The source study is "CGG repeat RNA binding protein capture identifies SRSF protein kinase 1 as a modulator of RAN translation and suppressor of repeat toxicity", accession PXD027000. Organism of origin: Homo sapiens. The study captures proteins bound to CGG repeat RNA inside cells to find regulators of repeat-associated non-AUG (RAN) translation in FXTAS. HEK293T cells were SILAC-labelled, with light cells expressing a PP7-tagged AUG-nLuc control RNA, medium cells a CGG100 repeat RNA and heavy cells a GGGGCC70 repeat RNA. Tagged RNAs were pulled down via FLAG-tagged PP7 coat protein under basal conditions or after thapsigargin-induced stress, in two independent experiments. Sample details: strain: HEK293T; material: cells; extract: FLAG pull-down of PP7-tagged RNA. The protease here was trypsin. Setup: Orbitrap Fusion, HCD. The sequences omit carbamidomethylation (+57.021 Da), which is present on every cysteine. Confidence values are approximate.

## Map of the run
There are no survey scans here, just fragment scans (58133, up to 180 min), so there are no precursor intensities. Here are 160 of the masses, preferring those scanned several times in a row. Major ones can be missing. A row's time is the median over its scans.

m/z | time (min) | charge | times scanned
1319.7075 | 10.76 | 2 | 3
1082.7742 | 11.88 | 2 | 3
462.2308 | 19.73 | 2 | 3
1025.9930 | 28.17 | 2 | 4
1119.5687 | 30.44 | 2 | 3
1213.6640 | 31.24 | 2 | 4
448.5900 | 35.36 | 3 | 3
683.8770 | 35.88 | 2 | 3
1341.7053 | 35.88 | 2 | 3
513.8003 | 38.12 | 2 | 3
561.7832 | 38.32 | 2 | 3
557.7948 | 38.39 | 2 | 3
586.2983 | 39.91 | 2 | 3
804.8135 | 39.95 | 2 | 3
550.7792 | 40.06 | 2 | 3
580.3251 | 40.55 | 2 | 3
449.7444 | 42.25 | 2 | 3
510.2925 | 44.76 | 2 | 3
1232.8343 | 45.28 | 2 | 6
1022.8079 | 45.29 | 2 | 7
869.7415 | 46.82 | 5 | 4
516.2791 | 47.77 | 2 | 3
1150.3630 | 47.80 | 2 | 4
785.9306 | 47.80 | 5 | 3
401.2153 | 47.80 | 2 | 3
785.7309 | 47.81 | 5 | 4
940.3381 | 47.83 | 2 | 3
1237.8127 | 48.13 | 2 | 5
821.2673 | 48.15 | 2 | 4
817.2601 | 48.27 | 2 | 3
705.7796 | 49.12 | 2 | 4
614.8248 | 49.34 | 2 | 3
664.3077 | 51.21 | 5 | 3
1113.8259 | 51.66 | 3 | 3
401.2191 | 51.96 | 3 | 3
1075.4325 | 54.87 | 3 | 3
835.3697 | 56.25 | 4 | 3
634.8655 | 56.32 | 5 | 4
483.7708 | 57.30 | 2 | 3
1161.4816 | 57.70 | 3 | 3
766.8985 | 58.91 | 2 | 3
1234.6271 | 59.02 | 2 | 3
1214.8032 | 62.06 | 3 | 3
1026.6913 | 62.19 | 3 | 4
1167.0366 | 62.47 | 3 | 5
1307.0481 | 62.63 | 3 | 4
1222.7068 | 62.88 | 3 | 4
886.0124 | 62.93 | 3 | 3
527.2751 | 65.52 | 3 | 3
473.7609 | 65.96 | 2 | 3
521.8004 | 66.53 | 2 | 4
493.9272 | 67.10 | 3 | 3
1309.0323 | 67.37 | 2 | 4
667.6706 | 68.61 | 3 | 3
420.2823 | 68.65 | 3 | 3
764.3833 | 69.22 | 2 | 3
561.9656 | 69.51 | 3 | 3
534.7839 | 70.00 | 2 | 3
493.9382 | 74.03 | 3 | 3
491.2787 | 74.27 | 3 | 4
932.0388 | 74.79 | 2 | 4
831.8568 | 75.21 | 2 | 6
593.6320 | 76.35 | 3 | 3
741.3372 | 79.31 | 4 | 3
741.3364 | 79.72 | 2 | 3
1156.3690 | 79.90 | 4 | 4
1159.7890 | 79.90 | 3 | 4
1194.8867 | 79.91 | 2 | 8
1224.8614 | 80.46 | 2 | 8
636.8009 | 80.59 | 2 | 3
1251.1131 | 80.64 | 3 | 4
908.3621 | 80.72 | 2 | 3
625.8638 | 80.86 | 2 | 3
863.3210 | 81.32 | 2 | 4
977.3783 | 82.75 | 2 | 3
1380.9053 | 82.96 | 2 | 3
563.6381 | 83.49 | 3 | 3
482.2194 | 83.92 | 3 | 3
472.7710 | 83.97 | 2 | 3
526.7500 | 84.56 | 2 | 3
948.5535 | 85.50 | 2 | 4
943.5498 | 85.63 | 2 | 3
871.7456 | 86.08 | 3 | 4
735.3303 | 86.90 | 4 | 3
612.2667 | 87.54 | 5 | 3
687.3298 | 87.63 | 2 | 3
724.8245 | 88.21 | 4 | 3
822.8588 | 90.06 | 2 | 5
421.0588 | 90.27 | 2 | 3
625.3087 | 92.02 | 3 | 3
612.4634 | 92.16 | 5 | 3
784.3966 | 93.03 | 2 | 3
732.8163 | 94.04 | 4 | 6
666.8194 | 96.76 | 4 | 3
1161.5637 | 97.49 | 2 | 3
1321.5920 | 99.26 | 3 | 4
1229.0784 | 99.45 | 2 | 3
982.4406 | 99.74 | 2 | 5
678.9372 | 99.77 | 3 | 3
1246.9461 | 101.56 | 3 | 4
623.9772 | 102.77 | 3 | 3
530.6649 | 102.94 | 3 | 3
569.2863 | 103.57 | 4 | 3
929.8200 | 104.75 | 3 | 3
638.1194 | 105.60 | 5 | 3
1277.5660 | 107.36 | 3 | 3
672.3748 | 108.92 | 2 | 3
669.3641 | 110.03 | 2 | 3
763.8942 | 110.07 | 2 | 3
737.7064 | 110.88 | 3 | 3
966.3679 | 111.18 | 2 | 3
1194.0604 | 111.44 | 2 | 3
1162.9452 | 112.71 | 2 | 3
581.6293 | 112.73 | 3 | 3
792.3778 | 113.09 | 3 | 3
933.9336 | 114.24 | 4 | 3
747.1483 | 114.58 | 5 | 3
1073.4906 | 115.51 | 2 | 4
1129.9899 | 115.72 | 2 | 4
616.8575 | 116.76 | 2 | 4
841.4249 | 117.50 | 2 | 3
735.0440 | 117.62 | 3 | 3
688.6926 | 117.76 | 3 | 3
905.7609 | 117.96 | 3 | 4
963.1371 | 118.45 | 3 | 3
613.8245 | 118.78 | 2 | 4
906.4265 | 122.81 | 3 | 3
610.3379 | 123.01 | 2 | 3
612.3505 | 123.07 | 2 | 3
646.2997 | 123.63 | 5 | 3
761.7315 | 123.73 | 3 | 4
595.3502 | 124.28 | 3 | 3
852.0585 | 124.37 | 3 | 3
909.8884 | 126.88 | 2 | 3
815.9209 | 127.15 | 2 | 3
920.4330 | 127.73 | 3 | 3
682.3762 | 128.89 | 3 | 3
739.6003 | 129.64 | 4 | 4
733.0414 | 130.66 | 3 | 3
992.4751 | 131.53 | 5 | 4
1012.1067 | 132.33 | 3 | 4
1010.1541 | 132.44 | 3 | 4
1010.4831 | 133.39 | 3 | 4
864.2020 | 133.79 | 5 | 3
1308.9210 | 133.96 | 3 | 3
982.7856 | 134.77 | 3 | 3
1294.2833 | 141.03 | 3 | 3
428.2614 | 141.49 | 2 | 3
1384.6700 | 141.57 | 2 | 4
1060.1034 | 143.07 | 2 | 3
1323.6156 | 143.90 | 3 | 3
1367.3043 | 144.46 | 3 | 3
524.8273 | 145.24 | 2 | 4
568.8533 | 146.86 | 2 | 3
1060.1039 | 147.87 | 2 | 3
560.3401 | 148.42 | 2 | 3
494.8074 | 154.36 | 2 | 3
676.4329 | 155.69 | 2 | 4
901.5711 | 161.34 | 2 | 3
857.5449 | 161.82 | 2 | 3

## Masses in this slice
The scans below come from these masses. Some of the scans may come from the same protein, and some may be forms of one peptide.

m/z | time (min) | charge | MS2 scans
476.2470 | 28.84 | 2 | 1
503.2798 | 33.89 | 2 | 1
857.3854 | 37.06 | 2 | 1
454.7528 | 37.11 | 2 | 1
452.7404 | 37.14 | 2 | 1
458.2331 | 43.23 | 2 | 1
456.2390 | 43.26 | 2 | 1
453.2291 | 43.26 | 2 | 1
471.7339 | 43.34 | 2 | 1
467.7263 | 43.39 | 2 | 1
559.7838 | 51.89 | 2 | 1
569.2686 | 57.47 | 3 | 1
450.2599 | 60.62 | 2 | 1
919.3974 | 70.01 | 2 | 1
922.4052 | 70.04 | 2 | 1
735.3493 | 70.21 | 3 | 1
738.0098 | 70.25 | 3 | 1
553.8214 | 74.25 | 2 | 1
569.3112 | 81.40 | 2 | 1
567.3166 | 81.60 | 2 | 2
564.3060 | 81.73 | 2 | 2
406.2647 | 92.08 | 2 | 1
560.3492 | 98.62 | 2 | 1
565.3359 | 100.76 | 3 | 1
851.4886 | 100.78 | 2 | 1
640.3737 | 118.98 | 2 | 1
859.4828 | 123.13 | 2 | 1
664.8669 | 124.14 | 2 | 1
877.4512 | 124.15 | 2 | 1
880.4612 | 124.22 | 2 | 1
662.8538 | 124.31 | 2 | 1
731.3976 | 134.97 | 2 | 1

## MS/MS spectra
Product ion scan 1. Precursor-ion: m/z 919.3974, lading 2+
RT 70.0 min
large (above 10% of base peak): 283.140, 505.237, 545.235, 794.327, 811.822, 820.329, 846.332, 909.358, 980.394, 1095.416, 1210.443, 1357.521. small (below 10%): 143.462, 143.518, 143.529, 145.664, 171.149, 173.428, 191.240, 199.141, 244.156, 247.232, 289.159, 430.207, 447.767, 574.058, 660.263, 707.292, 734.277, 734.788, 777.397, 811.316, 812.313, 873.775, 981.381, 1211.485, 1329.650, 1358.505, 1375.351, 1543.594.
Ion assignments: 289.159 [y2 +NR] | 505.237 [y4 +SE] | 707.292 [y6 +SD] | 794.327 [y7 +S] | 909.358 [y8 +D] | 980.394 [y9 +A] | 1095.416 [y10 +D] | 1210.443 [y11 +D] | 1357.521 [y12 +F] | 820.329 [y15(2+) +PGQ] | 199.141 [b2 +VV] | 734.277 [y13-18(2+)] | 734.788 [y13-17(2+)] | 811.316 [y15-18(2+)] | 811.822 [y15-17(2+)] | 171.149 [a2] | 283.140 [int(PGQ)] | 430.207 [int(PGQF)] | 545.235 [int(PGQFD)] | 660.263 [int(PGQFDD)]
Candidate peptides:
1) VVPGQFDDADSSDSENR - 99%
Protein: Serine/threonine-protein kinase RIO1 (RIOK1, Q9BRS2)

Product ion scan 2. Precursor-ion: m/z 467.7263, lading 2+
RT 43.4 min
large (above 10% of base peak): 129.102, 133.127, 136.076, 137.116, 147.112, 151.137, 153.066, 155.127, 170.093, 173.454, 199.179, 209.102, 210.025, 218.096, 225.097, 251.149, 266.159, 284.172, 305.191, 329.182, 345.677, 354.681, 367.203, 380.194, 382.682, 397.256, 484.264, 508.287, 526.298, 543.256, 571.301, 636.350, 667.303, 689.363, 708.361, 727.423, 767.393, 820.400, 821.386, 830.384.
Ion assignments: 147.112 [y1 +K] | 284.172 [y2 +H] | 397.256 [y3 +L] | 526.298 [y4 +E] | 689.363 [y5 +Y] | 820.400 [y6 +M] | 129.102 [y1-18] | 266.159 [y2-18] | 508.287 [y4-18] | 218.096 [a2] | 380.194 [int(ELH)] | 543.256 [int(YELH)] | 136.076 [imm(Y)]
Candidate peptides:
1) NMYELHK - 99%
Protein: Eukaryotic translation initiation factor 3 subunit F (EIF3F, O00303)

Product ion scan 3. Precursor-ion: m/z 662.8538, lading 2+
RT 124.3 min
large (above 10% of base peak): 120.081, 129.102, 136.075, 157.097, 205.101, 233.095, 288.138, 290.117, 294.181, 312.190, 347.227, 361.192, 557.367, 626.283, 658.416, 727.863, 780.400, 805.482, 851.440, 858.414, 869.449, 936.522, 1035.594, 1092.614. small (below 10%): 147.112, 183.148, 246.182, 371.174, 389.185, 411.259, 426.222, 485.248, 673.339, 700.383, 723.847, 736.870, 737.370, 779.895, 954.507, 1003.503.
Ion assignments: 147.112 [y1 +K] | 246.182 [y2 +V] | 347.227 [y3 +T] | 557.367 [y5 +PL] | 658.416 [y6 +T] | 805.482 [y7 +F] | 936.522 [y8 +M] | 1035.594 [y9 +V] | 1092.614 [y10 +G] | 233.095 [b2 +TM] | 290.117 [b3 +G] | 389.185 [b4 +V] | 129.102 [y1-18] | 371.174 [b4-18] | 205.101 [a2] | 361.192 [a4] | 157.097 [int(GV)] | 288.138 [int(MGV)] | 294.181 [int(TPL-18)] | 312.190 [int(TPL)] | 411.259 [int(PLTV)] | 120.081 [imm(F)]
Candidate peptides:
1) TMGVMFTPLTVK - 99%
Protein: Eukaryotic translation initiation factor 3 subunit F (EIF3F, O00303)

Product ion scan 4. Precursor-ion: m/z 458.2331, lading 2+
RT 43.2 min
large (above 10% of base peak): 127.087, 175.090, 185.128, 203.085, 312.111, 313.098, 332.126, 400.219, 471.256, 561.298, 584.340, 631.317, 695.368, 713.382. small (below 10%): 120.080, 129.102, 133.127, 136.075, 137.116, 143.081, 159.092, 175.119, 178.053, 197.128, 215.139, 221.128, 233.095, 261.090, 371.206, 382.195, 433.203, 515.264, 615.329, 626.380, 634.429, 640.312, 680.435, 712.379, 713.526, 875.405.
Ion assignments: 185.128 [y1 +R(+10)] | 400.219 [y3 +SQ] | 471.256 [y4 +A] | 584.340 [y5 +I] | 713.382 [y6 +E] | 203.085 [b2 +AM] | 332.126 [b3 +E] | 695.368 [y6-18] | 175.090 [a2] | 233.095 [int(ME-28)] | 261.090 [int(ME)]
Candidate peptides:
1) AMEIASQR(+10) - 99%
Protein: Serine/threonine-protein kinase RIO1 (RIOK1, Q9BRS2)

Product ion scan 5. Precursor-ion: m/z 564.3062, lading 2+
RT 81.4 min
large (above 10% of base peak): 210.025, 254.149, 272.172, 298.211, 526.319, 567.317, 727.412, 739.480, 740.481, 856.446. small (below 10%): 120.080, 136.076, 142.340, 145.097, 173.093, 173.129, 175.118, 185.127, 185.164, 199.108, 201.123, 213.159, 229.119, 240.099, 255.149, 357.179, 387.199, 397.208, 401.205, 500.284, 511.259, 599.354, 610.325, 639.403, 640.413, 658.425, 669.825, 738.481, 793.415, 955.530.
Ion assignments: 175.118 [y1 +R] | 272.172 [y2 +P] | 387.199 [y3 +D] | 500.284 [y4 +L] | 599.354 [y5 +V] | 727.412 [y6 +Q] | 955.530 [y8 +VE] | 173.093 [b2 +AT] | 401.205 [b4 +VE] | 856.446 [b8] | 255.149 [y2-17] | 254.149 [b3-18] | 511.259 [b5-18] | 610.325 [b6-18] | 145.097 [a2] | 173.129 [int(TV-28)] | 185.164 [int(VL-28)] | 201.123 [int(TV)] | 213.159 [int(VL)] | 229.119 [int(VE)] | 357.179 [int(VEQ)]
Candidate peptides:
1) ATVEQVLDPR - 99%
Protein: Serine/threonine-protein kinase RIO1 (RIOK1, Q9BRS2)

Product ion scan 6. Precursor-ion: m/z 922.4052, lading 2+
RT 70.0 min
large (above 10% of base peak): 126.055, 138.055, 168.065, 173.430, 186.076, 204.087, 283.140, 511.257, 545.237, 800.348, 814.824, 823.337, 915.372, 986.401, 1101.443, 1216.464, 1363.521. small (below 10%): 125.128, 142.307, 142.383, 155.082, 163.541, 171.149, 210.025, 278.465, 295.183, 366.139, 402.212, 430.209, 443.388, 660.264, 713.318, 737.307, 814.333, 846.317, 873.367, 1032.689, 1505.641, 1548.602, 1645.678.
Compared with scan 1, this peptide measures about 6.02 Da heavier. Shifted by that mass: that scan's y2 to 295.183, y4 to 511.257, y6 to 713.318, y7 to 800.348, y8 to 915.372.
Ion assignments: 295.183 [y2 +NR(+6)] | 511.257 [y4 +SE] | 713.318 [y6 +SD] | 800.348 [y7 +S] | 915.372 [y8 +D] | 986.401 [y9 +A] | 1101.443 [y10 +D] | 1216.464 [y11 +D] | 1363.521 [y12 +F] | 1548.602 [y14 +GQ] | 1645.678 [y15 +P] | 823.337 [y15(2+)] | 737.307 [y13-18(2+)] | 814.333 [y15-18(2+)] | 814.824 [y15-17(2+)] | 171.149 [a2] | 155.082 [int(PG)] | 283.140 [int(PGQ)] | 430.209 [int(PGQF)] | 545.237 [int(PGQFD)] | 660.264 [int(PGQFDD)]
Candidate peptides:
1) VVPGQFDDADSSDSENR(+6) - 99%
Protein: Serine/threonine-protein kinase RIO1 (RIOK1, Q9BRS2)

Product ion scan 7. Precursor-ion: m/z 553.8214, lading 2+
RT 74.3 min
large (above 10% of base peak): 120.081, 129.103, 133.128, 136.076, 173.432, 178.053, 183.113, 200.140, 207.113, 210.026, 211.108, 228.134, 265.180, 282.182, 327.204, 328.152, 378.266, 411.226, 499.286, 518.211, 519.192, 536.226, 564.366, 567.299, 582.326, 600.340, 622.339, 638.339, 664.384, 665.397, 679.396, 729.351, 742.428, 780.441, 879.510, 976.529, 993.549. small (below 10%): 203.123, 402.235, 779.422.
Ion assignments: 265.180 [y2 +NK(+4)] | 378.266 [y3 +I] | 564.366 [y5 +SV] | 679.396 [y6 +D] | 780.441 [y7 +T] | 879.510 [y8 +V] | 993.549 [y9 +N] | 228.134 [b2 +LN] | 327.204 [b3 +V] | 133.128 [y1-18] | 976.529 [y9-17] | 211.108 [b2-17] | 411.226 [b4-17] | 200.140 [a2]
Candidate peptides:
1) LNVTDSVINK(+4) - 99%
Protein: Serine/threonine-protein kinase RIO1 (RIOK1, Q9BRS2)

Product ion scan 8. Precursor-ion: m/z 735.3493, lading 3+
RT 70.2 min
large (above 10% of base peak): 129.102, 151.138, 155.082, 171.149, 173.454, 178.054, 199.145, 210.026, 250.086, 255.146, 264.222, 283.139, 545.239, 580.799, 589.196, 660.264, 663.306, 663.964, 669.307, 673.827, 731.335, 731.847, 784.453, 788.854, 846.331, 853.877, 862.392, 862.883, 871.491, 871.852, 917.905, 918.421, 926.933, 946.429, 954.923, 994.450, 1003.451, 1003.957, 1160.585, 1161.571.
Compared with scan 6, the neutral mass is about 360.23 Da heavier. Moved by the same mass, divided by the ion's charge: that scan's y4 to 871.491 (y7 here), y7 to 1160.585 (y10 here), y15(2+) to 1003.451 (y18(2+) here).
Ion assignments: 151.138 [y1 +K(+4)] | 264.222 [y2 +L] | 784.453 [y6] | 871.491 [y7 +S] | 1160.585 [y10 +SSD] | 580.799 [y10(2+)] | 673.827 [y12(2+) +AD] | 731.335 [y13(2+) +D] | 788.854 [y14(2+) +D] | 862.392 [y15(2+) +F] | 954.923 [y17(2+) +GQ] | 1003.451 [y18(2+) +P] | 669.307 [y18(3+)] | 199.145 [b2 +VV] | 853.877 [y15-17(2+)] | 917.905 [y16-17(2+)] | 946.429 [y17-17(2+)] | 994.450 [y18-18(2+)] | 171.149 [a2] | 155.082 [int(PG)] | 283.139 [int(PGQ)] | 545.239 [int(PGQFD)] | 660.264 [int(PGQFDD)] | 1003.957 [y18(2+)+i]
Candidate peptides:
1) VVPGQFDDADSSDSENR(+6)DLK(+4) - 99%
Protein: Serine/threonine-protein kinase RIO1 (RIOK1, Q9BRS2)

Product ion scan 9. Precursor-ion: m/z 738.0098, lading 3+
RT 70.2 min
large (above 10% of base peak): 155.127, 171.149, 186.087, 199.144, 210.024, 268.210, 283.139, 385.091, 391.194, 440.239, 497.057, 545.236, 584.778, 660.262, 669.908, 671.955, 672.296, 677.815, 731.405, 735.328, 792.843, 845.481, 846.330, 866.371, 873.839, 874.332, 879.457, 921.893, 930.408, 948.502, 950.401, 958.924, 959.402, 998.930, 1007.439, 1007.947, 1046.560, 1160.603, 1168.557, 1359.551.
Compared with scan 1, the neutral mass is about 374.23 Da heavier. The peaks in common include that scan's b2. Moved by the same mass, divided by the ion's charge: that scan's y4 to 879.457 (y7 here), y7 to 1168.557 (y10 here), y15(2+) to 1007.439 (y18(2+) here).
Ion assignments: 155.127 [y1 +K(+8)] | 268.210 [y2 +L] | 879.457 [y7] | 440.239 [y7(2+)] | 1168.557 [y10 +SSD] | 584.778 [y10(2+)] | 677.815 [y12(2+) +AD] | 735.328 [y13(2+) +D] | 792.843 [y14(2+) +D] | 866.371 [y15(2+) +F] | 930.408 [y16(2+) +Q] | 958.924 [y17(2+) +G] | 1007.439 [y18(2+) +P] | 199.144 [b2 +VV] | 921.893 [y16-17(2+)] | 950.401 [y17-17(2+)] | 998.930 [y18-17(2+)] | 171.149 [a2] | 186.087 [int(GQ)] | 283.139 [int(PGQ)] | 545.236 [int(PGQFD)] | 660.262 [int(PGQFDD)]
Candidate peptides:
1) VVPGQFDDADSSDSENR(+10)DLK(+8) - 99%
Protein: Serine/threonine-protein kinase RIO1 (RIOK1, Q9BRS2)

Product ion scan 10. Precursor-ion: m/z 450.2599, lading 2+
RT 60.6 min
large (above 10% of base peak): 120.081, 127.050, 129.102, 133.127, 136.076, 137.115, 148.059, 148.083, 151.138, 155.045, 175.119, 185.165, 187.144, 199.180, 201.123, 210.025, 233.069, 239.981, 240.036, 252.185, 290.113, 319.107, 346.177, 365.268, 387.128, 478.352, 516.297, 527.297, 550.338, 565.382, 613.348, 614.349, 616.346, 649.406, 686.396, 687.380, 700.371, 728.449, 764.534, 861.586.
Ion assignments: 151.138 [y1 +K(+4)] | 252.185 [y2 +T] | 365.268 [y3 +I] | 478.352 [y4 +L] | 565.382 [y5 +S] | 728.449 [y6 +Y] | 133.127 [y1-18] | 155.045 [b2-17] | 136.076 [imm(Y)]
Candidate peptides:
1) GNYSLITK(+4) - 99%
Protein: Zinc finger CCCH domain-containing protein 18 (ZC3H18, Q86VM9)

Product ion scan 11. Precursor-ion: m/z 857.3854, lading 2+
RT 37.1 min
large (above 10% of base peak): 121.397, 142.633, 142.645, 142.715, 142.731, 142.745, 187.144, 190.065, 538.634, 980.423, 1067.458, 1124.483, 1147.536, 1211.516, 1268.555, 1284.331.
Ion assignments: 980.423 [y10] | 1067.458 [y11 +S] | 1124.483 [y12 +G] | 1211.516 [y13 +S] | 1268.555 [y14 +G] | 187.144 [a2]
Candidate peptides:
1) TLSGSGSGSGSSYSGSSSR(+6) - 90%
Protein: Zinc finger CCCH domain-containing protein 18 (ZC3H18, Q86VM9)

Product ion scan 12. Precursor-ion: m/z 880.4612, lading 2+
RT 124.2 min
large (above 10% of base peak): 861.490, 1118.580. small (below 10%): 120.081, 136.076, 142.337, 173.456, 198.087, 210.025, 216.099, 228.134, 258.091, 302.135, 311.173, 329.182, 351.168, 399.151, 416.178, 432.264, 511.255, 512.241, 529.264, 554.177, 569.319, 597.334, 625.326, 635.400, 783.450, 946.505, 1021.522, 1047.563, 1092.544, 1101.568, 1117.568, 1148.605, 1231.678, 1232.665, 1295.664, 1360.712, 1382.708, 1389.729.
Ion assignments: 635.400 [y5] | 861.490 [y7 +PE] | 1021.522 [y8 +C] | 1118.580 [y9 +P] | 1231.678 [y10 +I] | 1360.712 [y11 +E] | 228.134 [b2 +LN] | 329.182 [b3 +T] | 529.264 [b5 +AE] | 1101.568 [y9-17] | 311.173 [b3-18] | 511.255 [b5-18] | 512.241 [b5-17] | 625.326 [b6-17] | 198.087 [int(NT-18)] | 216.099 [int(NT)] | 258.091 [int(PC)] | 302.135 [int(TAE)] | 416.178 [int(NTAE)]
Candidate peptides:
1) LNTAEIPCPEPIMLR(+6) - 99%
Protein: Serine/threonine-protein kinase RIO1 (RIOK1, Q9BRS2)

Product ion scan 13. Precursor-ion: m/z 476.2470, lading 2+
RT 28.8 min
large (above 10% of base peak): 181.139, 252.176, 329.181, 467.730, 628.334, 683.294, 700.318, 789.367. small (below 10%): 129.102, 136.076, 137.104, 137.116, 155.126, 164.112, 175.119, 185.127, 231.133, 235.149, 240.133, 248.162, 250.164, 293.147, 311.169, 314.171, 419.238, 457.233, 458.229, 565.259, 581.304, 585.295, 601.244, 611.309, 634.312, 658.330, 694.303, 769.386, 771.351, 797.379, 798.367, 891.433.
Ion assignments: 181.139 [y1 +R(+6)] | 252.176 [y2 +A] | 658.330 [y5 +YQD] | 789.367 [y6 +M] | 457.233 [b3 +R(+6)MY] | 585.295 [b4 +Q] | 293.147 [b4(2+)] | 700.318 [b5 +D] | 771.351 [b6 +A] | 164.112 [y1-17] | 235.149 [y2-17] | 683.294 [b5-17] | 467.730 [precursor-17(2+)] | 136.076 [imm(Y)]
Candidate peptides:
1) R(+6)MYQDAR(+6) - 99%
Protein: Serine/threonine-protein kinase RIO1 (RIOK1, Q9BRS2)

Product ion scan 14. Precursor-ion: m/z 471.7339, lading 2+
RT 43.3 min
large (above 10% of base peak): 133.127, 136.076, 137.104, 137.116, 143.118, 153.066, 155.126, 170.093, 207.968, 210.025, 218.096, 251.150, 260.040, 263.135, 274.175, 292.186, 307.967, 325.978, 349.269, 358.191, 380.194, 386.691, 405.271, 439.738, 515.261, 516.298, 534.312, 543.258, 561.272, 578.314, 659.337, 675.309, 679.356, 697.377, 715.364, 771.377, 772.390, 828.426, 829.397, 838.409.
Relative to scan 2, this peptide measures about 8.02 Da heavier. Moved by the same mass: that scan's y1 to 155.126, y2 to 292.186, y3 to 405.271, y4 to 534.312, y5 to 697.377.
Ion assignments: 155.126 [y1 +K(+8)] | 292.186 [y2 +H] | 405.271 [y3 +L] | 534.312 [y4 +E] | 697.377 [y5 +Y] | 828.426 [y6 +M] | 137.116 [y1-18] | 274.175 [y2-18] | 516.298 [y4-18] | 679.356 [y5-18] | 218.096 [a2] | 380.194 [int(ELH)] | 543.258 [int(YELH)] | 136.076 [imm(Y)]
Candidate peptides:
1) NMYELHK(+8) - 99%
Protein: Eukaryotic translation initiation factor 3 subunit F (EIF3F, O00303)

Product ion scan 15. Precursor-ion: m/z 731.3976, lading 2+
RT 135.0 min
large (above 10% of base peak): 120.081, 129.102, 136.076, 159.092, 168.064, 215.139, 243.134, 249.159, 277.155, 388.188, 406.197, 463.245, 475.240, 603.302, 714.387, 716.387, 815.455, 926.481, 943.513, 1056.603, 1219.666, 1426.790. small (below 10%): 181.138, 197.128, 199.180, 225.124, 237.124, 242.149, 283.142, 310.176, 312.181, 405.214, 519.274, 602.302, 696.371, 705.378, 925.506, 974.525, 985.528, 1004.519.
Ion assignments: 181.138 [y1 +R(+6)] | 312.181 [y2 +M] | 475.240 [y3 +Y] | 603.302 [y4 +Q] | 716.387 [y5 +I] | 815.455 [y6 +V] | 943.513 [y7 +Q] | 1056.603 [y8 +L] | 1219.666 [y9 +Y] | 243.134 [b2 +EL] | 406.197 [b3 +Y] | 519.274 [b4 +L] | 926.481 [y7-17] | 225.124 [b2-18] | 388.188 [b3-18] | 215.139 [a2] | 242.149 [int(LQ)] | 249.159 [int(LY-28)] | 277.155 [int(LY)] | 405.214 [int(YLQ)] | 136.076 [imm(Y)]
Candidate peptides:
1) ELYLQVIQYMR(+6) - 99%
Protein: Serine/threonine-protein kinase RIO1 (RIOK1, Q9BRS2)

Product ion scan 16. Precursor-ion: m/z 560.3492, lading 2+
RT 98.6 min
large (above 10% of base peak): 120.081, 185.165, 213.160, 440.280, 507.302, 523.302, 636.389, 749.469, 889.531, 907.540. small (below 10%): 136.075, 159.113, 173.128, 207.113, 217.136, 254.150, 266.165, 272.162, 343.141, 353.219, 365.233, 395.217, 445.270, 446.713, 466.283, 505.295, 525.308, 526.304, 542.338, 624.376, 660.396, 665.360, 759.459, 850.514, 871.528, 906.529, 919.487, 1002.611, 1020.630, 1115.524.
Ion assignments: 266.165 [y2 +DK(+4)] | 365.233 [y3 +V] | 466.283 [y4 +T] | 523.302 [y5 +G] | 636.389 [y6 +L] | 749.469 [y7 +L] | 850.514 [y8 +T] | 907.540 [y9 +G] | 1020.630 [y10 +I] | 213.160 [b2 +VI] | 505.295 [y5-18] | 889.531 [y9-18] | 445.270 [y9-18(2+)] | 1002.611 [y10-18] | 353.219 [b4-18] | 185.165 [a2] | 254.150 [int(IGT-18)] | 272.162 [int(IGT)]
Candidate peptides:
1) VIGTLLGTVDK(+4) - 99%
Protein: Eukaryotic translation initiation factor 3 subunit F (EIF3F, O00303)

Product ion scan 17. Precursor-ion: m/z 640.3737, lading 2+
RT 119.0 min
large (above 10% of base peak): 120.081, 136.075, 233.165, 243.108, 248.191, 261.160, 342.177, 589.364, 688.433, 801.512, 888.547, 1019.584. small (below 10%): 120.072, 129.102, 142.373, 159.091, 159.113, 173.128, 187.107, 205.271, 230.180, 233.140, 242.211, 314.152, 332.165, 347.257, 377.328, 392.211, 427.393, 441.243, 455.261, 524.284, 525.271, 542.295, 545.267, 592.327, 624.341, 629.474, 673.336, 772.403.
Ion assignments: 248.191 [y2 +PK(+4)] | 347.257 [y3 +V] | 589.364 [y5 +NQ] | 688.433 [y6 +V] | 801.512 [y7 +L] | 888.547 [y8 +S] | 1019.584 [y9 +M] | 261.160 [b2 +FL] | 230.180 [y2-18] | 233.165 [a2] | 243.108 [int(NQ)] | 314.152 [int(LMS-18)] | 332.165 [int(LMS)] | 342.177 [int(VNQ)] | 441.243 [int(VNQV)] | 455.261 [int(LVNQ)] | 120.081 [imm(F)]
Candidate peptides:
1) FLMSLVNQVPK(+4) - 99%
Protein: Eukaryotic translation initiation factor 3 subunit F (EIF3F, O00303)

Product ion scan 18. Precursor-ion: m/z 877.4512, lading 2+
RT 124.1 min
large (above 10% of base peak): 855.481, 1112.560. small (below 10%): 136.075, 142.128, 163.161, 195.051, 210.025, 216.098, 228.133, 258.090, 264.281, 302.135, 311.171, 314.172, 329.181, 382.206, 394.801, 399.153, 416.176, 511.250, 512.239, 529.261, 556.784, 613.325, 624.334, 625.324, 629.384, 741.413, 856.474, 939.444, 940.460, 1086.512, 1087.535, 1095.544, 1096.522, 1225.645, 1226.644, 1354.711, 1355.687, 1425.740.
Relative to scan 12, this peptide measures about 6.02 Da lighter. Recurring here: that scan's b2, b3 and b5. Shifted by that mass: scan 12's y5 to 629.384, y7 to 855.481, y9 to 1112.560, y10 to 1225.645, y11 to 1354.711.
Ion assignments: 629.384 [y5] | 855.481 [y7 +PE] | 1112.560 [y9 +PC] | 556.784 [y9(2+)] | 1225.645 [y10 +I] | 613.325 [y10(2+)] | 1354.711 [y11 +E] | 1425.740 [y12 +A] | 228.133 [b2 +LN] | 329.181 [b3 +T] | 529.261 [b5 +AE] | 1095.544 [y9-17] | 311.171 [b3-18] | 382.206 [b4-18] | 511.250 [b5-18] | 512.239 [b5-17] | 624.334 [b6-18] | 625.324 [b6-17] | 216.098 [int(NT)] | 258.090 [int(PC)] | 302.135 [int(TAE)] | 314.172 [int(AEI)] | 416.176 [int(NTAE)]
Candidate peptides:
1) LNTAEIPCPEPIMLR - 99%
Protein: Serine/threonine-protein kinase RIO1 (RIOK1, Q9BRS2)

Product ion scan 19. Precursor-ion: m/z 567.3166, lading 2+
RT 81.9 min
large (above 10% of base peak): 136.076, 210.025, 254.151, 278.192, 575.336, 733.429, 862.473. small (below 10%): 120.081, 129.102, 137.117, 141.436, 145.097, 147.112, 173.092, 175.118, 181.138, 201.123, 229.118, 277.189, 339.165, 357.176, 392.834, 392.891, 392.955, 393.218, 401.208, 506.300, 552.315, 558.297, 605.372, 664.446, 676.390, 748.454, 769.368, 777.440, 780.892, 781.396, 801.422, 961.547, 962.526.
Compared with scan 5, the neutral mass is about 6.02 Da heavier. The peaks in common include that scan's b2 and b4. Moved by the same mass: scan 5's y1 to 181.138, y2 to 278.192, y3 to 393.218, y4 to 506.300, y5 to 605.372.
Ion assignments: 181.138 [y1 +R(+6)] | 278.192 [y2 +P] | 393.218 [y3 +D] | 506.300 [y4 +L] | 605.372 [y5 +V] | 733.429 [y6 +Q] | 862.473 [y7 +E] | 961.547 [y8 +V] | 173.092 [b2 +AT] | 401.208 [b4 +VE] | 254.151 [b3-18] | 145.097 [a2] | 201.123 [int(TV)] | 229.118 [int(VE)] | 339.165 [int(VEQ-18)] | 357.176 [int(VEQ)]
Candidate peptides:
1) ATVEQVLDPR(+6) - 99%
Protein: Serine/threonine-protein kinase RIO1 (RIOK1, Q9BRS2)

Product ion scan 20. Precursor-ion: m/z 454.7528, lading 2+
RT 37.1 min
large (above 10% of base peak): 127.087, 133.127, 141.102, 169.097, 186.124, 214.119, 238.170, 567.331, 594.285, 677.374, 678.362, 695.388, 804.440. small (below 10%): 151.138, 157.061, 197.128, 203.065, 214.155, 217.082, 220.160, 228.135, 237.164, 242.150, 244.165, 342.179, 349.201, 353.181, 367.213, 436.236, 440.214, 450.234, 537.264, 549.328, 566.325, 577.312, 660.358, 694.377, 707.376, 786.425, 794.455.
Ion assignments: 151.138 [y1 +K(+4)] | 238.170 [y2 +S] | 367.213 [y3 +E] | 567.331 [y5 +LS] | 695.388 [y6 +Q] | 794.455 [y7 +V] | 214.119 [b2 +NV] | 342.179 [b3 +Q] | 133.127 [y1-18] | 220.160 [y2-18] | 349.201 [y3-18] | 436.236 [y4-18] | 677.374 [y6-18] | 678.362 [y6-17] | 186.124 [a2] | 214.155 [int(QL-28)] | 217.082 [int(SE)] | 228.135 [int(VQ)] | 242.150 [int(QL)]
Candidate peptides:
1) NVQLSESK(+4) - 99%
Protein: Serine/threonine-protein kinase RIO1 (RIOK1, Q9BRS2)

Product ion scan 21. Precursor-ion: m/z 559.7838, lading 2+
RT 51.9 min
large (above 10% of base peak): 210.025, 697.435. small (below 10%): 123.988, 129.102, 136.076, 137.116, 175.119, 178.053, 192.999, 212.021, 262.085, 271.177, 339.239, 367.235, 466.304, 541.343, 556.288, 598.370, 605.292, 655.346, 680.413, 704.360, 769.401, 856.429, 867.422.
Ion assignments: 605.292 [y5] | 704.360 [y6 +V] | 867.422 [y7 +Y] | 136.076 [imm(Y)]
Candidate peptides:
1) DK(+8)YVSGEFR(+10) - 65%
Protein: Serine/threonine-protein kinase RIO1 (RIOK1, Q9BRS2), if the peptide is right

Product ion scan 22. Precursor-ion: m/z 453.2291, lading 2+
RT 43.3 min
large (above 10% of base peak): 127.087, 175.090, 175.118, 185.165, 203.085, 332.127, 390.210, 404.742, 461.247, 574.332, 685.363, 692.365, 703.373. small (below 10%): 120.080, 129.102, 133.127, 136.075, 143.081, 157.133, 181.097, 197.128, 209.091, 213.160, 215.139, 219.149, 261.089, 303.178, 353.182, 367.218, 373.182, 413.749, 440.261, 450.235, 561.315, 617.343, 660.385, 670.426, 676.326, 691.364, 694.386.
Relative to scan 4, the neutral mass is about 10.01 Da lighter. Recurring here: that scan's b2 and b3. Shifted by that mass: that scan's y1 to 175.118, y3 to 390.210, y4 to 461.247, y5 to 574.332, y6 to 703.373.
Ion assignments: 175.118 [y1 +R] | 303.178 [y2 +Q] | 390.210 [y3 +S] | 461.247 [y4 +A] | 574.332 [y5 +I] | 703.373 [y6 +E] | 203.085 [b2 +AM] | 332.127 [b3 +E] | 373.182 [y3-17] | 685.363 [y6-18] | 175.090 [a2] | 261.089 [int(ME)]
Candidate peptides:
1) AMEIASQR - 99%
Protein: Serine/threonine-protein kinase RIO1 (RIOK1, Q9BRS2)

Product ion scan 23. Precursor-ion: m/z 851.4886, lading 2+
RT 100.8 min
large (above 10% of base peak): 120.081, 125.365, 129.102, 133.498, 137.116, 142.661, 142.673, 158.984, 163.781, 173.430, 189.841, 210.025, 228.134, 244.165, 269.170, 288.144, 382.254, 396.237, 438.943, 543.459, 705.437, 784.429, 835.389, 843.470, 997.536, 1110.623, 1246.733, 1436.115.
Ion assignments: 269.170 [y2 +NK(+8)] | 382.254 [y3 +I] | 784.429 [y7] | 997.536 [y9 +NV] | 1110.623 [y10 +L] | 1246.733 [y11 +K(+8)] | 228.134 [b2 +IN] | 705.437 [b6] | 137.116 [y1-18]
Candidate peptides:
1) INLDK(+8)LNVTDSVINK(+8) - 99%
Protein: Serine/threonine-protein kinase RIO1 (RIOK1, Q9BRS2)

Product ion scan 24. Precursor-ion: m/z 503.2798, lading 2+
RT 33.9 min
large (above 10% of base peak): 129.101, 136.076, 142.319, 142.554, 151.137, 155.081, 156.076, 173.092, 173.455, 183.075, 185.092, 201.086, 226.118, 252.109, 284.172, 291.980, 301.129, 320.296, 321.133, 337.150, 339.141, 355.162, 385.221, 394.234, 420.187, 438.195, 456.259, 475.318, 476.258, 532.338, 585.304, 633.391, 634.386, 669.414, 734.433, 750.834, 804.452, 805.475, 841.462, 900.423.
Ion assignments: 151.137 [y1 +K(+4)] | 475.318 [y4 +PQV] | 532.338 [y5 +G] | 633.391 [y6 +T] | 734.433 [y7 +T] | 805.475 [y8 +A] | 201.086 [b2 +EA] | 394.234 [y8-18(2+)] | 183.075 [b2-18] | 355.162 [b4-18] | 173.092 [a2] | 155.081 [int(GP)] | 226.118 [int(PQ)]
Candidate peptides:
1) EAATTGPQVK(+4) - 99%
Protein: Zinc finger CCCH domain-containing protein 18 (ZC3H18, Q86VM9)

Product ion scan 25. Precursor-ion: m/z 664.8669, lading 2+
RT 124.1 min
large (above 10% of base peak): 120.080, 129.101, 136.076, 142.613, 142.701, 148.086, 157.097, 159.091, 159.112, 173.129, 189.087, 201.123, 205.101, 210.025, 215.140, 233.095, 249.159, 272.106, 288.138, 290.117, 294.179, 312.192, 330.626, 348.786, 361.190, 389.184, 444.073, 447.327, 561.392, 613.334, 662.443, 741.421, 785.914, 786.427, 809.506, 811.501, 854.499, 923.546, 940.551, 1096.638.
Against scan 3, this peptide measures about 4.03 Da heavier. Recurring here: that scan's b2, b3 and b4. Shifted by that mass: scan 3's y5 to 561.392, y6 to 662.443, y7 to 809.506, y8 to 940.551, y10 to 1096.638.
Ion assignments: 561.392 [y5] | 662.443 [y6 +T] | 809.506 [y7 +F] | 940.551 [y8 +M] | 1096.638 [y10 +GV] | 233.095 [b2 +TM] | 290.117 [b3 +G] | 389.184 [b4 +V] | 272.106 [b3-18] | 205.101 [a2] | 361.190 [a4] | 129.101 [int(GV-28)] | 157.097 [int(GV)] | 173.129 [int(TV-28)] | 201.123 [int(TV)] | 215.140 [int(LT)] | 288.138 [int(MGV)] | 294.179 [int(TPL-18)] | 312.192 [int(TPL)] | 120.080 [imm(F)]
Candidate peptides:
1) TMGVMFTPLTVK(+4) - 99%
Protein: Eukaryotic translation initiation factor 3 subunit F (EIF3F, O00303)

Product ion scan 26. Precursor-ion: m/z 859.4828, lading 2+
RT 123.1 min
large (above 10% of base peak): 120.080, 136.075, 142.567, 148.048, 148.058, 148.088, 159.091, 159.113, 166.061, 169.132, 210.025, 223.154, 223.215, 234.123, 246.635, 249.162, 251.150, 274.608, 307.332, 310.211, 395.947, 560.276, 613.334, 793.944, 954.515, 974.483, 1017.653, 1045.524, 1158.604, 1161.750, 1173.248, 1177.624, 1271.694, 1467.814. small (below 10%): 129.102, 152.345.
Ion assignments: 560.276 [y4] | 974.483 [y8] | 1045.524 [y9 +A] | 1158.604 [y10 +L] | 1271.694 [y11 +I] | 1467.814 [y13 +PV] | 251.150 [b2 +LH] | 223.154 [a2] | 310.211 [int(PVI)] | 136.075 [imm(Y)]
Candidate peptides:
1) LHPVILASIVDSYER(+6) - 90%
Protein: Eukaryotic translation initiation factor 3 subunit F (EIF3F, O00303)

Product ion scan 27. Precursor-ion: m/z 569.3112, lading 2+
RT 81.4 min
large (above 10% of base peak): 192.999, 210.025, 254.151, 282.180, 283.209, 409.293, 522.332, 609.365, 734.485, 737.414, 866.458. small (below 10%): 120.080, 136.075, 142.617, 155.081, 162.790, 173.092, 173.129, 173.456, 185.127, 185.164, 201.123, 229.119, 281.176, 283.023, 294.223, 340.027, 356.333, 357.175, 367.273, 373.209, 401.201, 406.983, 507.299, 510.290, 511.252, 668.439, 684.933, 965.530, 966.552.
Compared with scan 5, this peptide measures about 10.01 Da heavier. Shared peaks include that scan's b2 and b4. Moved by the same mass: scan 5's y1 to 185.127, y2 to 282.180, y4 to 510.290, y5 to 609.365, y6 to 737.414.
Ion assignments: 185.127 [y1 +R(+10)] | 282.180 [y2 +P] | 510.290 [y4 +LD] | 609.365 [y5 +V] | 737.414 [y6 +Q] | 866.458 [y7 +E] | 965.530 [y8 +V] | 173.092 [b2 +AT] | 401.201 [b4 +VE] | 155.081 [b2-18] | 254.151 [b3-18] | 511.252 [b5-18] | 373.209 [a4] | 173.129 [int(TV-28)] | 201.123 [int(TV)] | 229.119 [int(VE)] | 357.175 [int(VEQ)]
Candidate peptides:
1) ATVEQVLDPR(+10) - 99%
Protein: Serine/threonine-protein kinase RIO1 (RIOK1, Q9BRS2)

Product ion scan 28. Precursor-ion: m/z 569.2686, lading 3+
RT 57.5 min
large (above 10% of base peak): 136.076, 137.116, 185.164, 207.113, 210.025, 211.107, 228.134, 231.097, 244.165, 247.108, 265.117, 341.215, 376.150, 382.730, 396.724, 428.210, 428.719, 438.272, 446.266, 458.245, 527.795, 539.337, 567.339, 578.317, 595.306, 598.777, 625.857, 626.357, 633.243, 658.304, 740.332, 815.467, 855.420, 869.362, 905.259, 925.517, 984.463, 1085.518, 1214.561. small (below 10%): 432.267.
Ion assignments: 458.245 [y3 +NYR(+6)] | 595.306 [y4 +H] | 855.420 [y6 +PY] | 428.210 [y6(2+)] | 984.463 [y7 +E] | 1085.518 [y8 +T] | 1214.561 [y9 +E] | 658.304 [y10(2+) +T] | 228.134 [b2 +VQ] | 598.777 [y9-18(2+)] | 211.107 [b2-17] | 136.076 [imm(Y)]
Candidate peptides:
1) VQYTETEPYHNYR(+6) - 99%
Protein: Zinc finger CCCH domain-containing protein 18 (ZC3H18, Q86VM9)

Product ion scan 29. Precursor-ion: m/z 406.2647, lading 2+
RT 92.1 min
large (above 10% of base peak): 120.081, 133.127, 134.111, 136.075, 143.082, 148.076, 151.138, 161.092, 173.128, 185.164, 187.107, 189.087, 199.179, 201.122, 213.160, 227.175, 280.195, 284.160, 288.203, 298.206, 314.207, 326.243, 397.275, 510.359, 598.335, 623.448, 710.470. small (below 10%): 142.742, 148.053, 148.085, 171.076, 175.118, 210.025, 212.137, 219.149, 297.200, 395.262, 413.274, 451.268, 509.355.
Ion assignments: 151.138 [y1 +K(+4)] | 298.206 [y2 +F] | 397.275 [y3 +V] | 510.359 [y4 +L] | 623.448 [y5 +I] | 710.470 [y6 +S] | 189.087 [b2 +TS] | 133.127 [y1-18] | 134.111 [y1-17] | 280.195 [y2-18] | 171.076 [b2-18] | 284.160 [b3-18] | 161.092 [a2] | 173.128 [int(SI-28)] | 185.164 [int(LV-28)] | 199.179 [int(IL-28)] | 201.122 [int(SI)] | 213.160 [int(LV)] | 227.175 [int(IL)] | 314.207 [int(SIL)] | 326.243 [int(ILV)] | 413.274 [int(SILV)] | 120.081 [imm(F)]
Candidate peptides:
1) TSILVFK(+4) - 99%
Protein: Serine/threonine-protein kinase RIO1 (RIOK1, Q9BRS2)

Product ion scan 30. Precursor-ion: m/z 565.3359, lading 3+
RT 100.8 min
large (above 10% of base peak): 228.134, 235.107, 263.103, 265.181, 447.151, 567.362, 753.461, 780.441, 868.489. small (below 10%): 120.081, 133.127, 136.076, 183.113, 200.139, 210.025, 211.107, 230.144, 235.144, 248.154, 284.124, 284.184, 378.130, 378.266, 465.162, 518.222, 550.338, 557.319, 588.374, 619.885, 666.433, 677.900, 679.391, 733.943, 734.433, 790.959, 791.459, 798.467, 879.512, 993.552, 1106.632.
Relative to scan 7, the neutral mass is about 587.36 Da heavier. Recurring here: that scan's b2, y2, y3, y6, y7, y8 and y9.
Ion assignments: 265.181 [y2 +NK(+4)] | 378.266 [y3 +I] | 679.391 [y6 +DSV] | 780.441 [y7 +T] | 879.512 [y8 +V] | 993.552 [y9 +N] | 1106.632 [y10 +L] | 619.885 [y11(2+) +K(+4)] | 733.943 [y13(2+) +LD] | 790.959 [y14(2+) +N] | 228.134 [b2 +IN] | 588.374 [b5 +LDK(+4)] | 133.127 [y1-18] | 248.154 [y2-17] | 211.107 [b2-17] | 798.467 [b7-17] | 200.139 [a2] | 791.459 [y14(2+)+i]
Candidate peptides:
1) INLDK(+4)LNVTDSVINK(+4) - 99%
Protein: Serine/threonine-protein kinase RIO1 (RIOK1, Q9BRS2)

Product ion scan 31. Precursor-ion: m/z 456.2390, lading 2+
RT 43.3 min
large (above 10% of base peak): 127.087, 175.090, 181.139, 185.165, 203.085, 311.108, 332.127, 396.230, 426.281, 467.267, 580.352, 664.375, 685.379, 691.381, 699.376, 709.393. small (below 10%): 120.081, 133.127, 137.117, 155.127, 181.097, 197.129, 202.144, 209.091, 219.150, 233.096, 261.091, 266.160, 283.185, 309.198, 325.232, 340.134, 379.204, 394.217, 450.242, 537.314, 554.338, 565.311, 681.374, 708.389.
Compared with scan 22, this peptide measures about 6.02 Da heavier. Shared peaks include that scan's b2 and b3. Moved by the same mass: scan 22's y1 to 181.139, y2 to 309.198, y3 to 396.230, y4 to 467.267, y5 to 580.352.
Ion assignments: 181.139 [y1 +R(+6)] | 309.198 [y2 +Q] | 396.230 [y3 +S] | 467.267 [y4 +A] | 580.352 [y5 +I] | 709.393 [y6 +E] | 203.085 [b2 +AM] | 332.127 [b3 +E] | 379.204 [y3-17] | 450.242 [y4-17] | 691.381 [y6-18] | 175.090 [a2] | 233.096 [int(ME-28)] | 261.091 [int(ME)]
Candidate peptides:
1) AMEIASQR(+6) - 99%
Protein: Serine/threonine-protein kinase RIO1 (RIOK1, Q9BRS2)

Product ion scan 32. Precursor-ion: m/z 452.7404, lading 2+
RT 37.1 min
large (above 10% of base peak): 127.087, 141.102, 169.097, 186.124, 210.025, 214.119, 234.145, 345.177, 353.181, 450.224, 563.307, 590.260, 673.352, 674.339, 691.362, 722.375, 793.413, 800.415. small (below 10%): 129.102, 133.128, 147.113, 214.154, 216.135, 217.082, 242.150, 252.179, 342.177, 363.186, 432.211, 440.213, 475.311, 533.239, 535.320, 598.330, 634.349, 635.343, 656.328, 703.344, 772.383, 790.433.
Compared with scan 20, the neutral mass is about 4.02 Da lighter. Shared peaks include that scan's b2 and b3. Moved by the same mass: scan 20's y1 to 147.113, y2 to 234.145, y3 to 363.186, y5 to 563.307, y6 to 691.362.
Ion assignments: 147.113 [y1 +K] | 234.145 [y2 +S] | 363.186 [y3 +E] | 450.224 [y4 +S] | 563.307 [y5 +L] | 691.362 [y6 +Q] | 790.433 [y7 +V] | 214.119 [b2 +NV] | 342.177 [b3 +Q] | 129.102 [y1-18] | 216.135 [y2-18] | 345.177 [y3-18] | 432.211 [y4-18] | 673.352 [y6-18] | 674.339 [y6-17] | 186.124 [a2] | 214.154 [int(QL-28)] | 217.082 [int(SE)] | 242.150 [int(QL)]
Candidate peptides:
1) NVQLSESK - 99%
Protein: Serine/threonine-protein kinase RIO1 (RIOK1, Q9BRS2)

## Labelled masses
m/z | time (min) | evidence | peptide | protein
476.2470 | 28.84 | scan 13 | R(+6)MYQDAR(+6) | RIOK1
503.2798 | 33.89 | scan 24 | EAATTGPQVK(+4) | ZC3H18
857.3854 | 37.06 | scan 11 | TLSGSGSGSGSSYSGSSSR(+6) | ZC3H18
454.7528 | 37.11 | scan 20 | NVQLSESK(+4) | RIOK1
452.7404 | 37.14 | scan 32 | NVQLSESK | RIOK1
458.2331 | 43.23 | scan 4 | AMEIASQR(+10) | RIOK1
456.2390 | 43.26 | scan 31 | AMEIASQR(+6) | RIOK1
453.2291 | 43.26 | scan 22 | AMEIASQR | RIOK1
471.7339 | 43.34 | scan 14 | NMYELHK(+8) | EIF3F
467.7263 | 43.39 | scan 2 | NMYELHK | EIF3F
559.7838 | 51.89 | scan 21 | DK(+8)YVSGEFR(+10) (uncertain) | RIOK1, if the peptide is right
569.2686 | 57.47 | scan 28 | VQYTETEPYHNYR(+6) | ZC3H18
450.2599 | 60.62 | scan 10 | GNYSLITK(+4) | ZC3H18
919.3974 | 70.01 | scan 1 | VVPGQFDDADSSDSENR | RIOK1
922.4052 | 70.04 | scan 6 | VVPGQFDDADSSDSENR(+6) | RIOK1
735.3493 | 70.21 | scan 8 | VVPGQFDDADSSDSENR(+6)DLK(+4) | RIOK1
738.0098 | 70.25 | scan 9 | VVPGQFDDADSSDSENR(+10)DLK(+8) | RIOK1
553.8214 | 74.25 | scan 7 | LNVTDSVINK(+4) | RIOK1
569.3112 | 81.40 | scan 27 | ATVEQVLDPR(+10) | RIOK1
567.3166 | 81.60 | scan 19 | ATVEQVLDPR(+6) | RIOK1
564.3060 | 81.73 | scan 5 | ATVEQVLDPR | RIOK1
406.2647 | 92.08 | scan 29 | TSILVFK(+4) | RIOK1
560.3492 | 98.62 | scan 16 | VIGTLLGTVDK(+4) | EIF3F
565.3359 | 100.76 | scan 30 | INLDK(+4)LNVTDSVINK(+4) | RIOK1
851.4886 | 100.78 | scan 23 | INLDK(+8)LNVTDSVINK(+8) | RIOK1
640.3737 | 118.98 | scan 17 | FLMSLVNQVPK(+4) | EIF3F
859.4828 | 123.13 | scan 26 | LHPVILASIVDSYER(+6) | EIF3F
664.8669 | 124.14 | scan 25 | TMGVMFTPLTVK(+4) | EIF3F
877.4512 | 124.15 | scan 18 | LNTAEIPCPEPIMLR | RIOK1
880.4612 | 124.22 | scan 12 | LNTAEIPCPEPIMLR(+6) | RIOK1
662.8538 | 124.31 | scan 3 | TMGVMFTPLTVK | EIF3F
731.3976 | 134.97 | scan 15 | ELYLQVIQYMR(+6) | RIOK1

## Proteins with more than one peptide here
- Scans 1, 4, 5, 6, 7, 8, 9, 12, 13, 15, 18, 19, 20, 22, 23, 27, 29, 30, 31 and 32: 11 peptides of Serine/threonine-protein kinase RIO1 (RIOK1, Q9BRS2). These scans cover residues 11-30, 120-134, 156-165, 212-218, 257-271, 292-299, 302-319 and 402-409 of its 568 residues. Scan 21 may belong here too.
- Scans 2, 3, 14, 16, 17, 25 and 26: 5 peptides of Eukaryotic translation initiation factor 3 subunit F (EIF3F, O00303). These scans cover residues 94-108, 116-126, 155-161, 227-238 and 307-317 of its 357 residues.
- Scans 10, 11, 24 and 28: 4 peptides of Zinc finger CCCH domain-containing protein 18 (ZC3H18, Q86VM9). These scans cover residues 249-256, 390-402, 501-510 and 683-701 of its 953 residues.